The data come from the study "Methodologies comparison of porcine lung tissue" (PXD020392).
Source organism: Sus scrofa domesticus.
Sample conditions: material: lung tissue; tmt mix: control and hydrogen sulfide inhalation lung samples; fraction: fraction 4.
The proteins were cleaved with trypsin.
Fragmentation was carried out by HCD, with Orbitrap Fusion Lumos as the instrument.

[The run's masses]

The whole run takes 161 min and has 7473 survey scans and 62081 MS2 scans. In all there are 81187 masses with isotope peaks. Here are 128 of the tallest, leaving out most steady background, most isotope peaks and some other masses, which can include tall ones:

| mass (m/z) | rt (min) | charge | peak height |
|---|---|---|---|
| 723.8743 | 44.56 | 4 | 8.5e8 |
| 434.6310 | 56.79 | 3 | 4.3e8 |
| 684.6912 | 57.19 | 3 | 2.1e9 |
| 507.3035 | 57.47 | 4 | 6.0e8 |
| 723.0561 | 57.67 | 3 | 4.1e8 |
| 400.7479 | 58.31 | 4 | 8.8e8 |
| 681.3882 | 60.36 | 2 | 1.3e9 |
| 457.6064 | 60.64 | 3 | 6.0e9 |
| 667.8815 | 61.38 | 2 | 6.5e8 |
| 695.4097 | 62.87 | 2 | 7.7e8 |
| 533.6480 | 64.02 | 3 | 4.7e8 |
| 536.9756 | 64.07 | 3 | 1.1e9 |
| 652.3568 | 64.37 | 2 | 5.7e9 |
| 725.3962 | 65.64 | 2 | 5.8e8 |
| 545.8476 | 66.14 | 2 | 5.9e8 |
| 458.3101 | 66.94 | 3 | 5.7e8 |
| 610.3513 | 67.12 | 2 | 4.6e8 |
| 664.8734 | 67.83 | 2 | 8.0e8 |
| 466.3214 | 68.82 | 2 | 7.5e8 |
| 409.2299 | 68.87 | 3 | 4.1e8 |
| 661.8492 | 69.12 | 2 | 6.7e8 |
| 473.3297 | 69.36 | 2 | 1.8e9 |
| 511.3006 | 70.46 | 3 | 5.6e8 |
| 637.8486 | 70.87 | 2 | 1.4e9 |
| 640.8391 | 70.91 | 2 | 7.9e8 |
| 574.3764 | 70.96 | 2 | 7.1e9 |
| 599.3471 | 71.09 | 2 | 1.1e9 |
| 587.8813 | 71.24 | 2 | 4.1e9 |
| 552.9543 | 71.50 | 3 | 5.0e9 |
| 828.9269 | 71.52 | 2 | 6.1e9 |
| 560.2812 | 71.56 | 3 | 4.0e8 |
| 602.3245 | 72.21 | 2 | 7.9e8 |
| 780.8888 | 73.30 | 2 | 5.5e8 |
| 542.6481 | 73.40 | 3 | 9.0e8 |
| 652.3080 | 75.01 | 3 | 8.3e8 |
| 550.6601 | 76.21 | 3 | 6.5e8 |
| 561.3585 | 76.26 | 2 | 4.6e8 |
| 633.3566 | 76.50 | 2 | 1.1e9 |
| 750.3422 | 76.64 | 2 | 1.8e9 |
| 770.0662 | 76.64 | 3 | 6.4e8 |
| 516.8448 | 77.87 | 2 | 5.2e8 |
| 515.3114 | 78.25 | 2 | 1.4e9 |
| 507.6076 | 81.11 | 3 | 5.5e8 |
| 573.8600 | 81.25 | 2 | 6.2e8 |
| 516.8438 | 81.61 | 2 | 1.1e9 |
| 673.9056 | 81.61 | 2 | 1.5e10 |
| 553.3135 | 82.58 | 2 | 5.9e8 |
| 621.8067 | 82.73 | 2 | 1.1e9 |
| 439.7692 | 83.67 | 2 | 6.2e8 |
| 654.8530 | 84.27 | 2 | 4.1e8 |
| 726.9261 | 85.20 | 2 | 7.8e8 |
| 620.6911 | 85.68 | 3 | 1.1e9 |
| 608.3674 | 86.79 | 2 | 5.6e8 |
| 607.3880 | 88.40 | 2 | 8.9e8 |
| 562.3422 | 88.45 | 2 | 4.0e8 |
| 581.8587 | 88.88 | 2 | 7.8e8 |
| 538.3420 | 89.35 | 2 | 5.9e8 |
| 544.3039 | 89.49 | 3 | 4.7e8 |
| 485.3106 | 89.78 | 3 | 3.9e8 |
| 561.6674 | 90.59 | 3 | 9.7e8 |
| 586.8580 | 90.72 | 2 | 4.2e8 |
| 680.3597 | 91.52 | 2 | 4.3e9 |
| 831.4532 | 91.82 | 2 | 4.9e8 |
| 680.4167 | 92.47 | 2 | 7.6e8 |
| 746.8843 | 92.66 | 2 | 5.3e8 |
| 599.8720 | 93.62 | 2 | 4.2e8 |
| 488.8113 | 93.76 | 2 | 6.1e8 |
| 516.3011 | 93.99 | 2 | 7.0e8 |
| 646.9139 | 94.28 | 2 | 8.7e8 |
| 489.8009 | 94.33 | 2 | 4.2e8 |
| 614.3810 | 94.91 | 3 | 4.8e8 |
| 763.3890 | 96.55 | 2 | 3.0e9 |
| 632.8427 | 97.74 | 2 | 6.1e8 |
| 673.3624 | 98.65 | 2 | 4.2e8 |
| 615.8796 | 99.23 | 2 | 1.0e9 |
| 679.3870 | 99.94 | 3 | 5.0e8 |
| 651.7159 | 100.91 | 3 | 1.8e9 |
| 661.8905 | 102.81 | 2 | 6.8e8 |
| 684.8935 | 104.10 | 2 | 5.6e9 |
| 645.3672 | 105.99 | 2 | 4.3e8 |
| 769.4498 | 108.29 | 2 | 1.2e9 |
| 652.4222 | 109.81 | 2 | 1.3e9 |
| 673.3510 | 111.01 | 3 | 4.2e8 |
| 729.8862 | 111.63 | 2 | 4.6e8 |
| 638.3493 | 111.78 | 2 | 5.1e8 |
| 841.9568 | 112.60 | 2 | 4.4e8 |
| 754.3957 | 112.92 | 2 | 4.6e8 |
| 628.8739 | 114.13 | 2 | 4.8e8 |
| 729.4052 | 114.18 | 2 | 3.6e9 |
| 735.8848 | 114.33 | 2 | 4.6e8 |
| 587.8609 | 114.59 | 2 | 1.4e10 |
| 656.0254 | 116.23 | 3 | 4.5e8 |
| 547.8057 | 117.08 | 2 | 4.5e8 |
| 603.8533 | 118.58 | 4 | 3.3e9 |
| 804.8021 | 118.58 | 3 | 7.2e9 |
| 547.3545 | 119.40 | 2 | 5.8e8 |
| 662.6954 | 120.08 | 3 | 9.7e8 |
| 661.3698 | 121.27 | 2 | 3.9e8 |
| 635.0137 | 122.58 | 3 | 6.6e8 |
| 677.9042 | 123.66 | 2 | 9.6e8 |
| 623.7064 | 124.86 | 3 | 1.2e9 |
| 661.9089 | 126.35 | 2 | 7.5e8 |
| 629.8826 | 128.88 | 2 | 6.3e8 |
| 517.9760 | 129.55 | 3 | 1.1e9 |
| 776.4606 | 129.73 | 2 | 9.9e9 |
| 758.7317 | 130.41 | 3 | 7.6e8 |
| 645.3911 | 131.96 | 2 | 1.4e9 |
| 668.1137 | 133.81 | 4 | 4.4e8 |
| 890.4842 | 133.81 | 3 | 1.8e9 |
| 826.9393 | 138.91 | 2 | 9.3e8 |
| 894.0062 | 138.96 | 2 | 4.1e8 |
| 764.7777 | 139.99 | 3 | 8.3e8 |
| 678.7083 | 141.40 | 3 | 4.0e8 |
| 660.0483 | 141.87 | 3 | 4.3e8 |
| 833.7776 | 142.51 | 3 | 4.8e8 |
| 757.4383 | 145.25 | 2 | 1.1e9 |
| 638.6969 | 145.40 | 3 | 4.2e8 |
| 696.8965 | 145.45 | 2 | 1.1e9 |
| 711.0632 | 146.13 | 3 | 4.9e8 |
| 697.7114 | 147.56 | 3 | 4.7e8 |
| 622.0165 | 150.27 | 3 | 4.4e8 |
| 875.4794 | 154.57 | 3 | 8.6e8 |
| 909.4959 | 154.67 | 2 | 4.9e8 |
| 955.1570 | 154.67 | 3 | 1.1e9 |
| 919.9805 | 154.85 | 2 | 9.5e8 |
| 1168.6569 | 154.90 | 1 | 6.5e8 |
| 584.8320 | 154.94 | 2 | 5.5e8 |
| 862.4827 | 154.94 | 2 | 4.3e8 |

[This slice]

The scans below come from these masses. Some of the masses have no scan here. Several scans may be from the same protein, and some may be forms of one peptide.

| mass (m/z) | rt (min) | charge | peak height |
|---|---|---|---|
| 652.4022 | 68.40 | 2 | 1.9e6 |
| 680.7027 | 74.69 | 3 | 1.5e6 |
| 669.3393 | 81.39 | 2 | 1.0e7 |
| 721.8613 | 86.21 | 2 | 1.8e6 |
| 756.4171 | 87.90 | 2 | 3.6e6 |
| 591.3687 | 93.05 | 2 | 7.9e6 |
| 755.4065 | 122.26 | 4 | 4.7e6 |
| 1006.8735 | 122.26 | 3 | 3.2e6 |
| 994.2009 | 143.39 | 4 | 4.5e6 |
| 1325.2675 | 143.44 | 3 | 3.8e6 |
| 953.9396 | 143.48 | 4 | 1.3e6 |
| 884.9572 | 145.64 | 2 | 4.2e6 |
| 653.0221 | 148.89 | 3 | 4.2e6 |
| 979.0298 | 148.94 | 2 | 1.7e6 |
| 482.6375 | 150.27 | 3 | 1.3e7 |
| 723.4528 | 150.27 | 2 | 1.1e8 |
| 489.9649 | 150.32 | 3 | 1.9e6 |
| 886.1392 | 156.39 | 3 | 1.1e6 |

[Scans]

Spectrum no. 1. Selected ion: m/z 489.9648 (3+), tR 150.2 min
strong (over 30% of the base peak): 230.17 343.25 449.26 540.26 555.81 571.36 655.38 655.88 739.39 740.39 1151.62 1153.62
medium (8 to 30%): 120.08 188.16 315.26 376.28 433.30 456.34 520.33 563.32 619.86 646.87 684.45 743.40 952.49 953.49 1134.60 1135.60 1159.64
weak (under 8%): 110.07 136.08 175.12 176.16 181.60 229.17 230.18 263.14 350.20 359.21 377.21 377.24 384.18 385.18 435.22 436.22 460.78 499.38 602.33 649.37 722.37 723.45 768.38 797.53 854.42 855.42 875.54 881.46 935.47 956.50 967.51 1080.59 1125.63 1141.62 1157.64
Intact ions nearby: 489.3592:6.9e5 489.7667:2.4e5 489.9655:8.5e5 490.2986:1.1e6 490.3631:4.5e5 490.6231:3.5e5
Proposed sequence: [+229.1629]-ILDLIESGK[+229.1629] with a sodium ion in place of a proton (+21.982 Da); the site is not settled 90%
From: Aldehyde dehydrogenase 1A1 (ALDH1A1, I3LRS5)
Ion assignments: 230.17 (intact tag) | 449.26 (y6 2+) | 571.36 (b3) | 343.25 (b1) | 520.33 (y3) | 376.28 (y1) | 315.26 (a1) | 563.32 (y8 2+) | 684.45 (b4) | 456.34 (b2) | 433.30 (y2) | 1125.63 (y8) | 797.53 (b5)

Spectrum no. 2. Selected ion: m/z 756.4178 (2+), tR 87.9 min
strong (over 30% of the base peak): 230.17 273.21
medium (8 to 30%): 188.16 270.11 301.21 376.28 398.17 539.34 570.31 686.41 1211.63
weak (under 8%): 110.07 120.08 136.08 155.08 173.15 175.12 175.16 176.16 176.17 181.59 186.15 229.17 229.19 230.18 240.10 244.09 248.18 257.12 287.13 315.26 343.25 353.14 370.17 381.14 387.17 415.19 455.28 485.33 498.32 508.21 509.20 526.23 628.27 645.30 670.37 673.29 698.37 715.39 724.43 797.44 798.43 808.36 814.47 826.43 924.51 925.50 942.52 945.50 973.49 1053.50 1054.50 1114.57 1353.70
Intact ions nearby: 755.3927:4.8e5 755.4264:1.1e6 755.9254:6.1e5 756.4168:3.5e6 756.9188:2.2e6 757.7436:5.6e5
Proposed sequence: [+229.1629]-APGDQQFYK[+229.1629] 99%
From: DENN domain-containing protein 3 (A0A480YMR5)
Ion assignments: 230.17 (intact tag) | 273.21 (a1) | 301.21 (b1) | 376.28 (y1) | 570.31 (b4) | 539.34 (y2) | 686.41 (y3) | 1211.63 (y8) | 270.11 (internal-PGD) | 398.17 (internal-PGDQ) | 942.52 (y5) | 526.23 (internal-PGDQQ) | 826.43 (b6) | 814.47 (y4) | 698.37 (b5) | 925.50 (y5-NH3) | 797.44 (y4-NH3) | 673.29 (internal-PGDQQF) | 798.43 (a6) | 1114.57 (y7) | 973.49 (b7) | 945.50 (a7) | 257.12 (internal-QQ) | 136.08 (Y immonium) | 155.08 (internal-PG) | 120.08 (F immonium) | 244.09 (internal-DQ) | 670.37 (a5) | 455.28 (b3)

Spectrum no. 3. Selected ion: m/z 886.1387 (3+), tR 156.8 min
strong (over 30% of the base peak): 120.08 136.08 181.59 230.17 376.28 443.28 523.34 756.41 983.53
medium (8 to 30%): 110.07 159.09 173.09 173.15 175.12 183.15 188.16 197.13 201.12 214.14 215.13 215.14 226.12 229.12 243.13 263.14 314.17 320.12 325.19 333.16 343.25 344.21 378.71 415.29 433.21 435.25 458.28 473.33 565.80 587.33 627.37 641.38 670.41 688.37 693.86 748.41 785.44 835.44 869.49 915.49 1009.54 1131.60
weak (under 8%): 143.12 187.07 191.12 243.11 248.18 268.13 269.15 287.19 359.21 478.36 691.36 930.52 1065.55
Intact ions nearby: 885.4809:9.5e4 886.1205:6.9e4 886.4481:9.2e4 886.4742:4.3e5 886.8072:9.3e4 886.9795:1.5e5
Proposed sequence: [+229.1629]-NVPTDINFANAVSDALDFFK[+229.1629] 99%
From: Glycerophosphocholine cholinephosphodiesterase ENPP6 (ENPP6, Q58D68)
Ion assignments: 230.17 (intact tag) | 756.41 (b5) | 376.28 (y1) | 983.53 (b7) | 443.28 (b2) | 120.08 (F immonium) | 523.34 (y2) | 670.41 (y3) | 869.49 (b6) | 415.29 (a2) | 344.21 (b1) | 785.44 (y4) | 641.38 (b4) | 333.16 (internal-NFA)

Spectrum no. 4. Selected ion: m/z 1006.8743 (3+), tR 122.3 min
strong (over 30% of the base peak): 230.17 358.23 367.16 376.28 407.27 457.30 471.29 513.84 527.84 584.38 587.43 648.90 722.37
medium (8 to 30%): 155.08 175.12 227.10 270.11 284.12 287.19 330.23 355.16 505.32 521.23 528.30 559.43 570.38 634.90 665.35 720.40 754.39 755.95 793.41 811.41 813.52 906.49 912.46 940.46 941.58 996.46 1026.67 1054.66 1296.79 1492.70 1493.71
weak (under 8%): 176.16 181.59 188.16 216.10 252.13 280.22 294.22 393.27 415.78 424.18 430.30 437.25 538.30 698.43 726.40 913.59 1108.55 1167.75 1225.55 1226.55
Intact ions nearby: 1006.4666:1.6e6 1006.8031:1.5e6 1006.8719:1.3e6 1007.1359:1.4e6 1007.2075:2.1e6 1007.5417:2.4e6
Proposed sequence: [+229.1629]-K[+229.1629]PEQLLEVDSQANSDLAGC[+57.0215]EK[+229.1629] 99%
From: LIM zinc-binding domain-containing protein (A0A4X1TGH1)
Ion assignments: 230.17 (intact tag) | 471.29 (b4 2+) | 527.84 (b5 2+) | 587.43 (b1) | 648.90 (b7 2+) | 584.38 (b6 2+) | 722.37 (y4) | 407.27 (b3 2+) | 376.28 (y1) | 793.41 (y5) | 559.43 (a1) | 941.58 (b4) | 755.95 (b9 2+) | 355.16 (internal-PEQ) | 505.32 (y2) | 906.49 (y6) | 1054.66 (b5) | 227.10 (internal-PE) | 665.35 (y3) | 813.52 (b3) | 1026.67 (a5) | 1296.79 (b7) | 294.22 (b1 2+) | 1108.55 (y8) | 913.59 (a4) | 216.10 (internal-SQ) | 698.43 (b8 2+) | 1167.75 (b6)

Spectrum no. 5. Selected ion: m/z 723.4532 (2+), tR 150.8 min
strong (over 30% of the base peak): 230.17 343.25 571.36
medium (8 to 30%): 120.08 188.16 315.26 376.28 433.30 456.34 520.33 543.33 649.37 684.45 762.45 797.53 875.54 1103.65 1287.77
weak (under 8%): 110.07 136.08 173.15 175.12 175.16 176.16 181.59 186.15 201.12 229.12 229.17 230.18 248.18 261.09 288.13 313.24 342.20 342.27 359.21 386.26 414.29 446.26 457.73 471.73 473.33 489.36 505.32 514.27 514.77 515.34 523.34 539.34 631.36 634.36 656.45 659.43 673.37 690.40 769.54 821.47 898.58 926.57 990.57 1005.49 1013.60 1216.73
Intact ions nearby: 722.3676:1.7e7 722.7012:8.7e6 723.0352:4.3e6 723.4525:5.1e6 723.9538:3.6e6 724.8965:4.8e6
Against scan 1, this peptide measures about 21.98 Da lighter. Shared peaks include scan 1's b1, b2, b3, b4, b5, y1, y2 and y3. Moved by the same mass: that scan's y8 to 1103.65.
Proposed sequence: [+229.1629]-ILDLIESGK[+229.1629] 99%
From: Aldehyde dehydrogenase 1A1 (ALDH1A1, I3LRS5)
Ion assignments: 230.17 (intact tag) | 571.36 (b3) | 343.25 (b1) | 376.28 (y1) | 315.26 (a1) | 684.45 (b4) | 520.33 (y3) | 649.37 (y4) | 875.54 (y6) | 1103.65 (y8) | 762.45 (y5) | 797.53 (b5) | 433.30 (y2) | 456.34 (b2) | 926.57 (b6) | 990.57 (y7) | 342.20 (internal-LDL) | 656.45 (a4) | 631.36 (y4-H2O) | 1013.60 (b7) | 769.54 (a5) | 229.12 (internal-LD) | 201.12 (internal-LD-CO) | 898.58 (a6)

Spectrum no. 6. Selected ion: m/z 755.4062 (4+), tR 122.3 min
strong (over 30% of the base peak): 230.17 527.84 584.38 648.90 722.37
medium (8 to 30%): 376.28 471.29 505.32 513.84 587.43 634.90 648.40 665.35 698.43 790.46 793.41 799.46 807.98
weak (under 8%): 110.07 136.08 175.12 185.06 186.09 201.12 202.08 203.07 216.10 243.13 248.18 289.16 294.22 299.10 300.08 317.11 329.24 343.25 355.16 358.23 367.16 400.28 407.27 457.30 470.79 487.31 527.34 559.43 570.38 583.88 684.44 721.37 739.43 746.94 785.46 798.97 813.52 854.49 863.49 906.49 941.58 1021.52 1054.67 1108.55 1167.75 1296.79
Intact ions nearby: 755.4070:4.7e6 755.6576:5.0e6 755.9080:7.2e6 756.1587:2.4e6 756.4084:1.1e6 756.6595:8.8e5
The same neutral mass as scan 4, at another charge and at about the same time. Shared peaks include scan 4's b8 2+, y1, y2, y3, y4, y5, y6 and y8.
Proposed sequence: [+229.1629]-K[+229.1629]PEQLLEVDSQANSDLAGC[+57.0215]EK[+229.1629] 99%
From: LIM zinc-binding domain-containing protein (A0A4X1TGH1)
Ion assignments: 648.90 (b7 2+) | 527.84 (b5 2+) | 722.37 (y4) | 584.38 (b6 2+) | 230.17 (intact tag) | 376.28 (y1) | 793.41 (y5) | 471.29 (b4 2+) | 698.43 (b8 2+) | 505.32 (y2) | 587.43 (b1) | 799.46 (b10 2+) | 665.35 (y3) | 790.46 (b10-H2O 2+) | 863.49 (b11 2+) | 407.27 (b3 2+) | 941.58 (b4) | 202.08 (internal-NS) | 854.49 (b11-H2O 2+) | 906.49 (y6) | 1054.67 (b5) | 1296.79 (b7) | 1167.75 (b6) | 216.10 (internal-SQ) | 487.31 (y2-H2O) | 746.94 (b9-H2O 2+) | 1021.52 (y7) | 355.16 (internal-PEQ) | 185.06 (internal-DS-H2O) | 317.11 (internal-NSD) | 243.13 (internal-LE) | 294.22 (b1 2+) | 203.07 (internal-DS) | 299.10 (internal-NSD-H2O) | 813.52 (b3) | 559.43 (a1) | 186.09 (internal-AN) | 1108.55 (y8)

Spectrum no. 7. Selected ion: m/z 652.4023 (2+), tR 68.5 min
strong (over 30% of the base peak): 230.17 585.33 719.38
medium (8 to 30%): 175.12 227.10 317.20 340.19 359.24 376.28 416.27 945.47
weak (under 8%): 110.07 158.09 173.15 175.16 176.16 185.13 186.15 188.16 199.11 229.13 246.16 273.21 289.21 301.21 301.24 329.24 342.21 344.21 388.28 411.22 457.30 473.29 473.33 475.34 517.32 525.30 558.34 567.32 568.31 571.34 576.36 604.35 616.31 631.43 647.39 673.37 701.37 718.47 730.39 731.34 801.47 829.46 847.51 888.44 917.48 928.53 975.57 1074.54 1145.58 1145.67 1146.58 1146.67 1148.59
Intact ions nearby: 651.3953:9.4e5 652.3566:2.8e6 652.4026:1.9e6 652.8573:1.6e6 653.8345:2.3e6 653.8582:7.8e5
Proposed sequence: [+229.1629]-VQESGVVK[+229.1629] 90%
From: DENN domain-containing protein 3 (A0A480YMR5)
Ion assignments: 230.17 (intact tag) | 376.28 (y1) | 329.24 (b1) | 301.24 (a1) | 475.34 (y2) | 829.46 (b6) | 730.39 (b5) | 457.30 (b2) | 975.57 (y7) | 801.47 (a6) | 718.47 (y5) | 928.53 (b7) | 673.37 (b4) | 847.51 (y6) | 558.34 (a3) | 631.43 (y4)
Further peaks fit a co-eluting peptide: [+229.1629]-SVTSDPELAR, charge 2, m/z 652.36; its peaks: 175.12 (y1) | 246.16 (y2) | 359.24 (y3) | 416.27 (b2) | 517.32 (b3) | 585.33 (y5) | 604.35 (b4) | 719.38 (b5) | 888.44 (y8) | 945.47 (b7)

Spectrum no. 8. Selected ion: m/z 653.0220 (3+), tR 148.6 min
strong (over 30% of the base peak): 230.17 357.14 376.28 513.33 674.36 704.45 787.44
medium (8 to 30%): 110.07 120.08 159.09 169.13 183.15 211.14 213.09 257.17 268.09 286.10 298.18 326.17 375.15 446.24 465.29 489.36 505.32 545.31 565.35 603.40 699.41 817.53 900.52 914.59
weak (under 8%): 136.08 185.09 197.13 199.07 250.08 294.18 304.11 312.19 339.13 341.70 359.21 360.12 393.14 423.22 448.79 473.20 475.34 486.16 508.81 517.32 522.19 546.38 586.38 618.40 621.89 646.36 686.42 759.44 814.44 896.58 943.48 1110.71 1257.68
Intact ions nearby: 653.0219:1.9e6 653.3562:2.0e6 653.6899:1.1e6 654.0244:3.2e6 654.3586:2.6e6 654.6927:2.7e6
Proposed sequence: [+42.0106]-SSSAM[+15.9949]PDIPVPLTNLK[+229.1629] 99%
From: Aldehyde dehydrogenase 1A1 (ALDH1A1, I3LRS5)
Ion assignments: 376.28 (y1) | 230.17 (intact tag) | 704.45 (y4) | 357.14 (b4-H2O) | 914.59 (y6) | 603.40 (y3) | 286.10 (b3-H2O) | 489.36 (y2) | 375.15 (b4) | 326.17 (internal-PDI) | 817.53 (y5) | 199.07 (b2-H2O) | 522.19 (b5) | 423.22 (internal-PDIP) | 448.79 (y6-H2O 2+) | 294.18 (internal-PVP) | 896.58 (y6-H2O) | 312.19 (internal-PLT) | 473.20 (internal-M[+15.9949]PDI) | 1110.71 (y8) | 586.38 (y3-NH3) | 393.14 (internal-SSAM[+15.9949]) | 304.11 (b3) | 360.12 (internal-M[+15.9949]PD)
Further peaks fit a co-eluting peptide: [+229.1629]-ESVELLLEDWHK[+229.1629], charge 3, m/z 652.70; its peaks: 446.24 (b2) | 513.33 (y2) | 545.31 (b3) | 674.36 (b4) | 699.41 (y3) | 787.44 (b5) | 814.44 (y4) | 900.52 (b6) | 943.48 (y5) | 1257.68 (b9)

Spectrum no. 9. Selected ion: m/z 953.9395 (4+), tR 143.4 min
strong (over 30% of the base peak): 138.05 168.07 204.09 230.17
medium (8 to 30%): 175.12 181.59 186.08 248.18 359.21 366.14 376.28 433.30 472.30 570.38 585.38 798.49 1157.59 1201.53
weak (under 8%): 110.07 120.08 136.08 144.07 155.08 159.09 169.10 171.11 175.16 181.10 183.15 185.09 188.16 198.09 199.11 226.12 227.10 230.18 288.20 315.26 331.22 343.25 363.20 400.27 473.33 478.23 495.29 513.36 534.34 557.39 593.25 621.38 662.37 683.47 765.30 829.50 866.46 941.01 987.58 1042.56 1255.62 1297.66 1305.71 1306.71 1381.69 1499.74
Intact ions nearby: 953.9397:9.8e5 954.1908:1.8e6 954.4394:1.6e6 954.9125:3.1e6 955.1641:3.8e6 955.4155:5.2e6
Proposed sequence: [+229.1629]-ELLPFWMNSTGK[+229.1629] with an N-glycan of about 1931 Da, composition not settled, taking the precursor as the M+1 isotope peak 90%
From: Glycerophosphocholine cholinephosphodiesterase ENPP6 (ENPP6, Q58D68)
Ion assignments: 138.05 (HexNAc fragment oxonium) | 230.17 (intact tag) | 204.09 (HexNAc oxonium) | 168.07 (HexNAc-2H2O oxonium) | 472.30 (b2) | 585.38 (b3) | 376.28 (y1) | 359.21 (b1) | 186.08 (HexNAc-H2O oxonium) | 366.14 (HexHexNAc oxonium) | 433.30 (y2) | 1042.56 (Y1 2+) | 144.07 (HexNAc fragment oxonium) | 331.22 (a1) | 829.50 (b5) | 557.39 (a3) | 120.08 (F immonium) | 159.09 (W immonium) | 534.34 (y3) | 941.01 (Y0 2+) | 621.38 (y4) | 866.46 (y6)

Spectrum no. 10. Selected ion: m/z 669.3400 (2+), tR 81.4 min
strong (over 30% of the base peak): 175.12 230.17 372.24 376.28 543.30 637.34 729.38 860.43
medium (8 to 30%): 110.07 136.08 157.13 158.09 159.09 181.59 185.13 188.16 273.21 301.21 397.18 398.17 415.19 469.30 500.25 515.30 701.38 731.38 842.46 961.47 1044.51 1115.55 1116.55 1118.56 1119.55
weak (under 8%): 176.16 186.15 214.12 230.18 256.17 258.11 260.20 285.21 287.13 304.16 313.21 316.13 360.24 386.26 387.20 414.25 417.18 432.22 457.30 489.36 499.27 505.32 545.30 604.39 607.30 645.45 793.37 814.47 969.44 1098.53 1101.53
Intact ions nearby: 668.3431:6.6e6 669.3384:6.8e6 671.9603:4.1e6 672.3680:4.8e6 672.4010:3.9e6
Proposed sequence: [+229.1629]-M[+15.9949]TEWIQER 99%
From: Glycerophosphocholine cholinephosphodiesterase ENPP6 (ENPP6, Q58D68)
Ion assignments: 230.17 (intact tag) | 175.12 (y1) | 860.43 (y6) | 543.30 (b3-CH4SO) | 637.34 (precursor-CH4SO 2+) | 729.38 (b4-CH4SO) | 159.09 (W immonium) | 731.38 (y5) | 961.47 (y7) | 842.46 (b5-CH4SO) | 158.09 (y1-NH3) | 415.19 (y3-NH3) | 607.30 (b3) | 432.22 (y3) | 414.25 (b2-CH4SO) | 545.30 (y4) | 417.18 (internal-TEW) | 793.37 (b4) | 304.16 (y2) | 287.13 (y2-NH3)

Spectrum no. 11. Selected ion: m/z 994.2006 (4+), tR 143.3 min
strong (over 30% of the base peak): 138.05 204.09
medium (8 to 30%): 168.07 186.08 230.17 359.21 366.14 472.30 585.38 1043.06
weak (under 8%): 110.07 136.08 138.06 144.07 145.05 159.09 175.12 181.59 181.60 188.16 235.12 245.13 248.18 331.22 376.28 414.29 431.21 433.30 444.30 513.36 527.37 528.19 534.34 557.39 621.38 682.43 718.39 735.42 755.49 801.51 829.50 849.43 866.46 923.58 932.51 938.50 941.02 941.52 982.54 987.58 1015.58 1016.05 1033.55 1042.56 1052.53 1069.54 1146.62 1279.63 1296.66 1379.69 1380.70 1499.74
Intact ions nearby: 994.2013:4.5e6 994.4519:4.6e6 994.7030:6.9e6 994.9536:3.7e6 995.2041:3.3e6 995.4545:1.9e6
Proposed sequence: [+229.1629]-ELLPFWMNSTGK[+229.1629], glycosylated (about 2093 Da of glycan, composition uncertain) 90%
From: Glycerophosphocholine cholinephosphodiesterase ENPP6 (ENPP6, Q58D68)
Ion assignments: 138.05 (HexNAc fragment oxonium) | 204.09 (HexNAc oxonium) | 168.07 (HexNAc-2H2O oxonium) | 585.38 (b3) | 472.30 (b2) | 186.08 (HexNAc-H2O oxonium) | 230.17 (intact tag) | 359.21 (b1) | 1043.06 (Y1 2+ 13C) | 366.14 (HexHexNAc oxonium) | 144.07 (HexNAc fragment oxonium) | 1042.56 (Y1 2+) | 829.50 (b5) | 941.52 (Y0 2+ 13C) | 433.30 (y2) | 621.38 (y4) | 557.39 (a3) | 444.30 (a2) | 534.34 (y3) | 1296.66 (y9) | 941.02 (Y0 2+) | 376.28 (y1) | 331.22 (a1) | 1279.63 (y9-NH3) | 159.09 (W immonium) | 528.19 (Hex2HexNAc oxonium) | 735.42 (y5) | 1015.58 (b6) | 718.39 (y5-NH3) | 987.58 (a6) | 849.43 (y6-NH3) | 1146.62 (b7) | 801.51 (a5) | 431.21 (internal-PFW) | 866.46 (y6) | 245.13 (internal-PF) | 682.43 (b4) | 1052.53 (y7)

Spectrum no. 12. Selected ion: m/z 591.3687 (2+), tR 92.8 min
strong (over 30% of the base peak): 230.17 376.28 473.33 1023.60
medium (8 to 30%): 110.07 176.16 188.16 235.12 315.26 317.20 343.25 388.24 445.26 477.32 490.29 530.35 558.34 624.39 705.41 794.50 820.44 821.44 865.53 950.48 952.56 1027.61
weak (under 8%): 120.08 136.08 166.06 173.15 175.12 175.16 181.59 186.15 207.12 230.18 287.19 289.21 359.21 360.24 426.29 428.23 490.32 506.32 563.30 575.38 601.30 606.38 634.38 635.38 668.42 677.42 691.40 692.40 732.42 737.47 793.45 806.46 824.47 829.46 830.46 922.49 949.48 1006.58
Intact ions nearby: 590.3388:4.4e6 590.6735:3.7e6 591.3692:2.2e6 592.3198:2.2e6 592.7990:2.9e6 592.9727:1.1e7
Proposed sequence: [+229.1629]-SAGIFTK[+229.1629] 99%
From: Aldehyde dehydrogenase 1A1 (ALDH1A1, I3LRS5)
Ion assignments: 230.17 (intact tag) | 376.28 (y1) | 445.26 (b3) | 558.34 (b4) | 624.39 (y3) | 530.35 (a4) | 705.41 (b5) | 317.20 (b1) | 477.32 (y2) | 388.24 (b2) | 865.53 (y6) | 794.50 (y5) | 289.21 (a1) | 360.24 (a2) | 806.46 (b6) | 677.42 (a5) | 737.47 (y4) | 120.08 (F immonium) | 606.38 (y3-H2O)

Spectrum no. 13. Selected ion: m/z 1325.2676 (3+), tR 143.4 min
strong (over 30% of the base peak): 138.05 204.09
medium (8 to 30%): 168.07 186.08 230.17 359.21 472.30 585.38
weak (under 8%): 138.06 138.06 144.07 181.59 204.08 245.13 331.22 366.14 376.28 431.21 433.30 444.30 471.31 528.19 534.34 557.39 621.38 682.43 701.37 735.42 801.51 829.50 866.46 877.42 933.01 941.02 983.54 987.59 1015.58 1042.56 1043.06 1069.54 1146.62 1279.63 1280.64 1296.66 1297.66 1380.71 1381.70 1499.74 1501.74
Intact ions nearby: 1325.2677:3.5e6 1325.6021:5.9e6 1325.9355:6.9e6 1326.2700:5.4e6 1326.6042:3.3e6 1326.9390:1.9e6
Proposed sequence: [+229.1629]-ELLPFWMNSTGK[+229.1629] carrying about 2093 Da of N-glycan of unsettled composition 90%
From: Glycerophosphocholine cholinephosphodiesterase ENPP6 (ENPP6, Q58D68)
Ion assignments: 138.05 (HexNAc fragment oxonium) | 204.09 (HexNAc oxonium) | 168.07 (HexNAc-2H2O oxonium) | 472.30 (b2) | 186.08 (HexNAc-H2O oxonium) | 585.38 (b3) | 359.21 (b1) | 230.17 (intact tag) | 144.07 (HexNAc fragment oxonium) | 433.30 (y2) | 444.30 (a2) | 366.14 (HexHexNAc oxonium) | 829.50 (b5) | 557.39 (a3) | 331.22 (a1) | 621.38 (y4) | 534.34 (y3) | 1297.66 (y9 13C) | 376.28 (y1) | 1043.06 (Y1 2+ 13C) | 1280.64 (y9-NH3 13C) | 1296.66 (y9) | 1015.58 (b6) | 735.42 (y5) | 801.51 (a5) | 1279.63 (y9-NH3) | 941.02 (Y0 2+) | 987.59 (a6) | 866.46 (y6) | 682.43 (b4) | 528.19 (Hex2HexNAc oxonium) | 431.21 (internal-PFW) | 245.13 (internal-PF) | 1146.62 (b7) | 1042.56 (Y1 2+)

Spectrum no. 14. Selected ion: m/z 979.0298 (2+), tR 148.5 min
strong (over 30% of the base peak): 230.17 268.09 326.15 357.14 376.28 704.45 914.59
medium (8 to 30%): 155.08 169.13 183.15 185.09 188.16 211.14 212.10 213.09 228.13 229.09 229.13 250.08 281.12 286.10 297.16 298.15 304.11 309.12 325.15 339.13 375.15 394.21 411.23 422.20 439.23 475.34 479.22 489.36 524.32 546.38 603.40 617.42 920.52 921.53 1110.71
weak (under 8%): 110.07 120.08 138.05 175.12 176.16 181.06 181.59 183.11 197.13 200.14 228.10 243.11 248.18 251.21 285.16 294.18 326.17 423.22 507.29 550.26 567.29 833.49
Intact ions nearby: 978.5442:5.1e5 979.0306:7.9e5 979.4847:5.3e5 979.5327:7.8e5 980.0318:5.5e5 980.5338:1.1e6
The same neutral mass as scan 8, at another charge and at about the same time. Shared peaks include that scan's b3, b4, y1, y2, y3, y4, y6 and y8.
Proposed sequence: [+42.0106]-SSSAM[+15.9949]PDIPVPLTNLK[+229.1629] 99%
From: Aldehyde dehydrogenase 1A1 (ALDH1A1, I3LRS5)
Ion assignments: 230.17 (intact tag) | 376.28 (y1) | 914.59 (y6) | 357.14 (b4-H2O) | 704.45 (y4) | 286.10 (b3-H2O) | 375.15 (b4) | 1110.71 (y8) | 489.36 (y2) | 603.40 (y3) | 304.11 (b3) | 326.17 (internal-PDI) | 423.22 (internal-PDIP) | 294.18 (internal-PVP)

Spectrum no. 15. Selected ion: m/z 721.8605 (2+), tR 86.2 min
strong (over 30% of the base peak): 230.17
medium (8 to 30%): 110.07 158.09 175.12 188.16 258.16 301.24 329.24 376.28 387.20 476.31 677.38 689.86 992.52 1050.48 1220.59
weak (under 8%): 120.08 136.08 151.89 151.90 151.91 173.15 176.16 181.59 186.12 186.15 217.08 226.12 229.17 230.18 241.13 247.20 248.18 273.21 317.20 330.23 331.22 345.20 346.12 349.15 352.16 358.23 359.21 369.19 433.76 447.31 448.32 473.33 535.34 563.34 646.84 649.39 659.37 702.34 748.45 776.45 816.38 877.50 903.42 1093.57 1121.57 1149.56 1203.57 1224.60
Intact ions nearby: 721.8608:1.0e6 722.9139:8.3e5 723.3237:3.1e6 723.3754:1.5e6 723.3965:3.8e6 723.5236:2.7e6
Proposed sequence: [+229.1629]-VFSNVTDEM[+15.9949]R 99%
From: Aldehyde dehydrogenase 1A1 (ALDH1A1, I3LRS5)
Ion assignments: 230.17 (intact tag) | 175.12 (y1) | 387.20 (y3-CH4SO) | 677.38 (b4) | 689.86 (precursor-CH4SO 2+) | 258.16 (y2-CH4SO) | 329.24 (b1) | 301.24 (a1) | 992.52 (b7) | 1050.48 (y9-CH4SO) | 476.31 (b2) | 158.09 (y1-NH3) | 563.34 (b3) | 776.45 (b5) | 649.39 (a4) | 748.45 (a5) | 877.50 (b6) | 903.42 (y8-CH4SO) | 448.32 (a2) | 1121.57 (b8) | 349.15 (internal-FSN) | 120.08 (F immonium) | 702.34 (y6-CH4SO) | 1093.57 (a8) | 659.37 (b4-H2O) | 816.38 (y7-CH4SO) | 346.12 (internal-TDE) | 535.34 (a3)

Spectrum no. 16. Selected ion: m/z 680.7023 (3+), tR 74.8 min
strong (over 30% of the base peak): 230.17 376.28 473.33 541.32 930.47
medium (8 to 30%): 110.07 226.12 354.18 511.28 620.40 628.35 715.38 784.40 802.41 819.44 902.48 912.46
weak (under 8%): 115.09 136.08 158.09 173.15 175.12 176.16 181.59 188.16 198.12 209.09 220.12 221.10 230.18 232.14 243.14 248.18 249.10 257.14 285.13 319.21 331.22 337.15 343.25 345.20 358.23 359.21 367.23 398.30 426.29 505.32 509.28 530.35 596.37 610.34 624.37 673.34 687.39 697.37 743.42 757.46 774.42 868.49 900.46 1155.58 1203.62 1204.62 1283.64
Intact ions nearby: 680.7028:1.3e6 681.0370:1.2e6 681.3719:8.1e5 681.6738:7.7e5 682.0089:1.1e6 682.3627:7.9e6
Proposed sequence: [+229.1629]-PVDSSSQPQQHFPK[+229.1629] 99%
From: LIM zinc-binding domain-containing protein (A0A4X1TGH1)
Ion assignments: 473.33 (y2) | 230.17 (intact tag) | 376.28 (y1) | 930.47 (b7) | 541.32 (b3) | 620.40 (y3) | 802.41 (b6) | 110.07 (H immonium) | 226.12 (internal-QP) | 715.38 (b5) | 902.48 (a7) | 628.35 (b4) | 354.18 (internal-QPQ) | 912.46 (b7-H2O) | 426.29 (b2) | 697.37 (b5-H2O) | 774.42 (a6) | 257.14 (internal-HF-CO) | 687.39 (a5) | 285.13 (internal-HF) | 757.46 (y4) | 398.30 (a2) | 1155.58 (b9) | 610.34 (b4-H2O) | 1283.64 (b10) | 198.12 (internal-QP-CO) | 868.49 (y5-NH3)

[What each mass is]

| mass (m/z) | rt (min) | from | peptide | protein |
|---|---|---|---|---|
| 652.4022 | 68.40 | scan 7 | [+229.1629]-VQESGVVK[+229.1629] | DENN domain-containing protein 3 (A0A480YMR5) |
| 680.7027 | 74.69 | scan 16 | [+229.1629]-PVDSSSQPQQHFPK[+229.1629] | LIM zinc-binding domain-containing protein (A0A4X1TGH1) |
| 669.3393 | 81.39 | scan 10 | [+229.1629]-M[+15.9949]TEWIQER | ENPP6 |
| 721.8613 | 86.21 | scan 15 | [+229.1629]-VFSNVTDEM[+15.9949]R | ALDH1A1 |
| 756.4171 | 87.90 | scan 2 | [+229.1629]-APGDQQFYK[+229.1629] | DENN domain-containing protein 3 (A0A480YMR5) |
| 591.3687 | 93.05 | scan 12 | [+229.1629]-SAGIFTK[+229.1629] | ALDH1A1 |
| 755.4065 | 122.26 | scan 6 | [+229.1629]-K[+229.1629]PEQLLEVDSQANSDLAGC[+57.0215]EK[+229.1629] | LIM zinc-binding domain-containing protein (A0A4X1TGH1) |
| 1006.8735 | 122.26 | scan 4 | [+229.1629]-K[+229.1629]PEQLLEVDSQANSDLAGC[+57.0215]EK[+229.1629] | LIM zinc-binding domain-containing protein (A0A4X1TGH1) |
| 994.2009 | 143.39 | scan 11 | [+229.1629]-ELLPFWMNSTGK[+229.1629] plus an N-glycan near 2093 Da; its composition is open | ENPP6 |
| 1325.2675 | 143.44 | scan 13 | [+229.1629]-ELLPFWMNSTGK[+229.1629] with an N-glycan of about 2093 Da, composition not settled | ENPP6 |
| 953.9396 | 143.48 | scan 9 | [+229.1629]-ELLPFWMNSTGK[+229.1629], glycosylated (about 1931 Da of glycan, composition uncertain), taking the precursor as the M+1 isotope peak | ENPP6 |
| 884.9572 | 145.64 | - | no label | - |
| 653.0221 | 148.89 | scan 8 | [+42.0106]-SSSAM[+15.9949]PDIPVPLTNLK[+229.1629] | ALDH1A1 |
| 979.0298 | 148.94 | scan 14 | [+42.0106]-SSSAM[+15.9949]PDIPVPLTNLK[+229.1629] | ALDH1A1 |
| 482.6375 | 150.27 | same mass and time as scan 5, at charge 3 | [+229.1629]-ILDLIESGK[+229.1629] | ALDH1A1 |
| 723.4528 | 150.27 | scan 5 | [+229.1629]-ILDLIESGK[+229.1629] | ALDH1A1 |
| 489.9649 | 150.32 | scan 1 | [+229.1629]-ILDLIESGK[+229.1629] and a sodium ion in place of a proton (+21.982 Da), position not fixed by the fragments | ALDH1A1 |
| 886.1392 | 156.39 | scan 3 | [+229.1629]-NVPTDINFANAVSDALDFFK[+229.1629] | ENPP6 |

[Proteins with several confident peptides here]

- Scans 1, 5, 8, 12, 14 and 15: 4 peptides of Aldehyde dehydrogenase 1A1 (ALDH1A1, I3LRS5). These scans cover residues 2-17, 354-362, 386-395 and 429-435 of its 501 residues.
- Scans 2 and 7: 2 peptides of DENN domain-containing protein 3 (A0A480YMR5). These scans cover residues 492-500 and 755-762 of its 1293 residues.
- Scans 3, 9, 10, 11 and 13: 3 peptides of Glycerophosphocholine cholinephosphodiesterase ENPP6 (ENPP6, Q58D68). These scans cover residues 159-178, 220-227 and 334-345 of its 440 residues.
- Scans 4, 6 and 16: 2 peptides of LIM zinc-binding domain-containing protein (A0A4X1TGH1). These scans cover residues 147-160 and 507-527 of its 738 residues.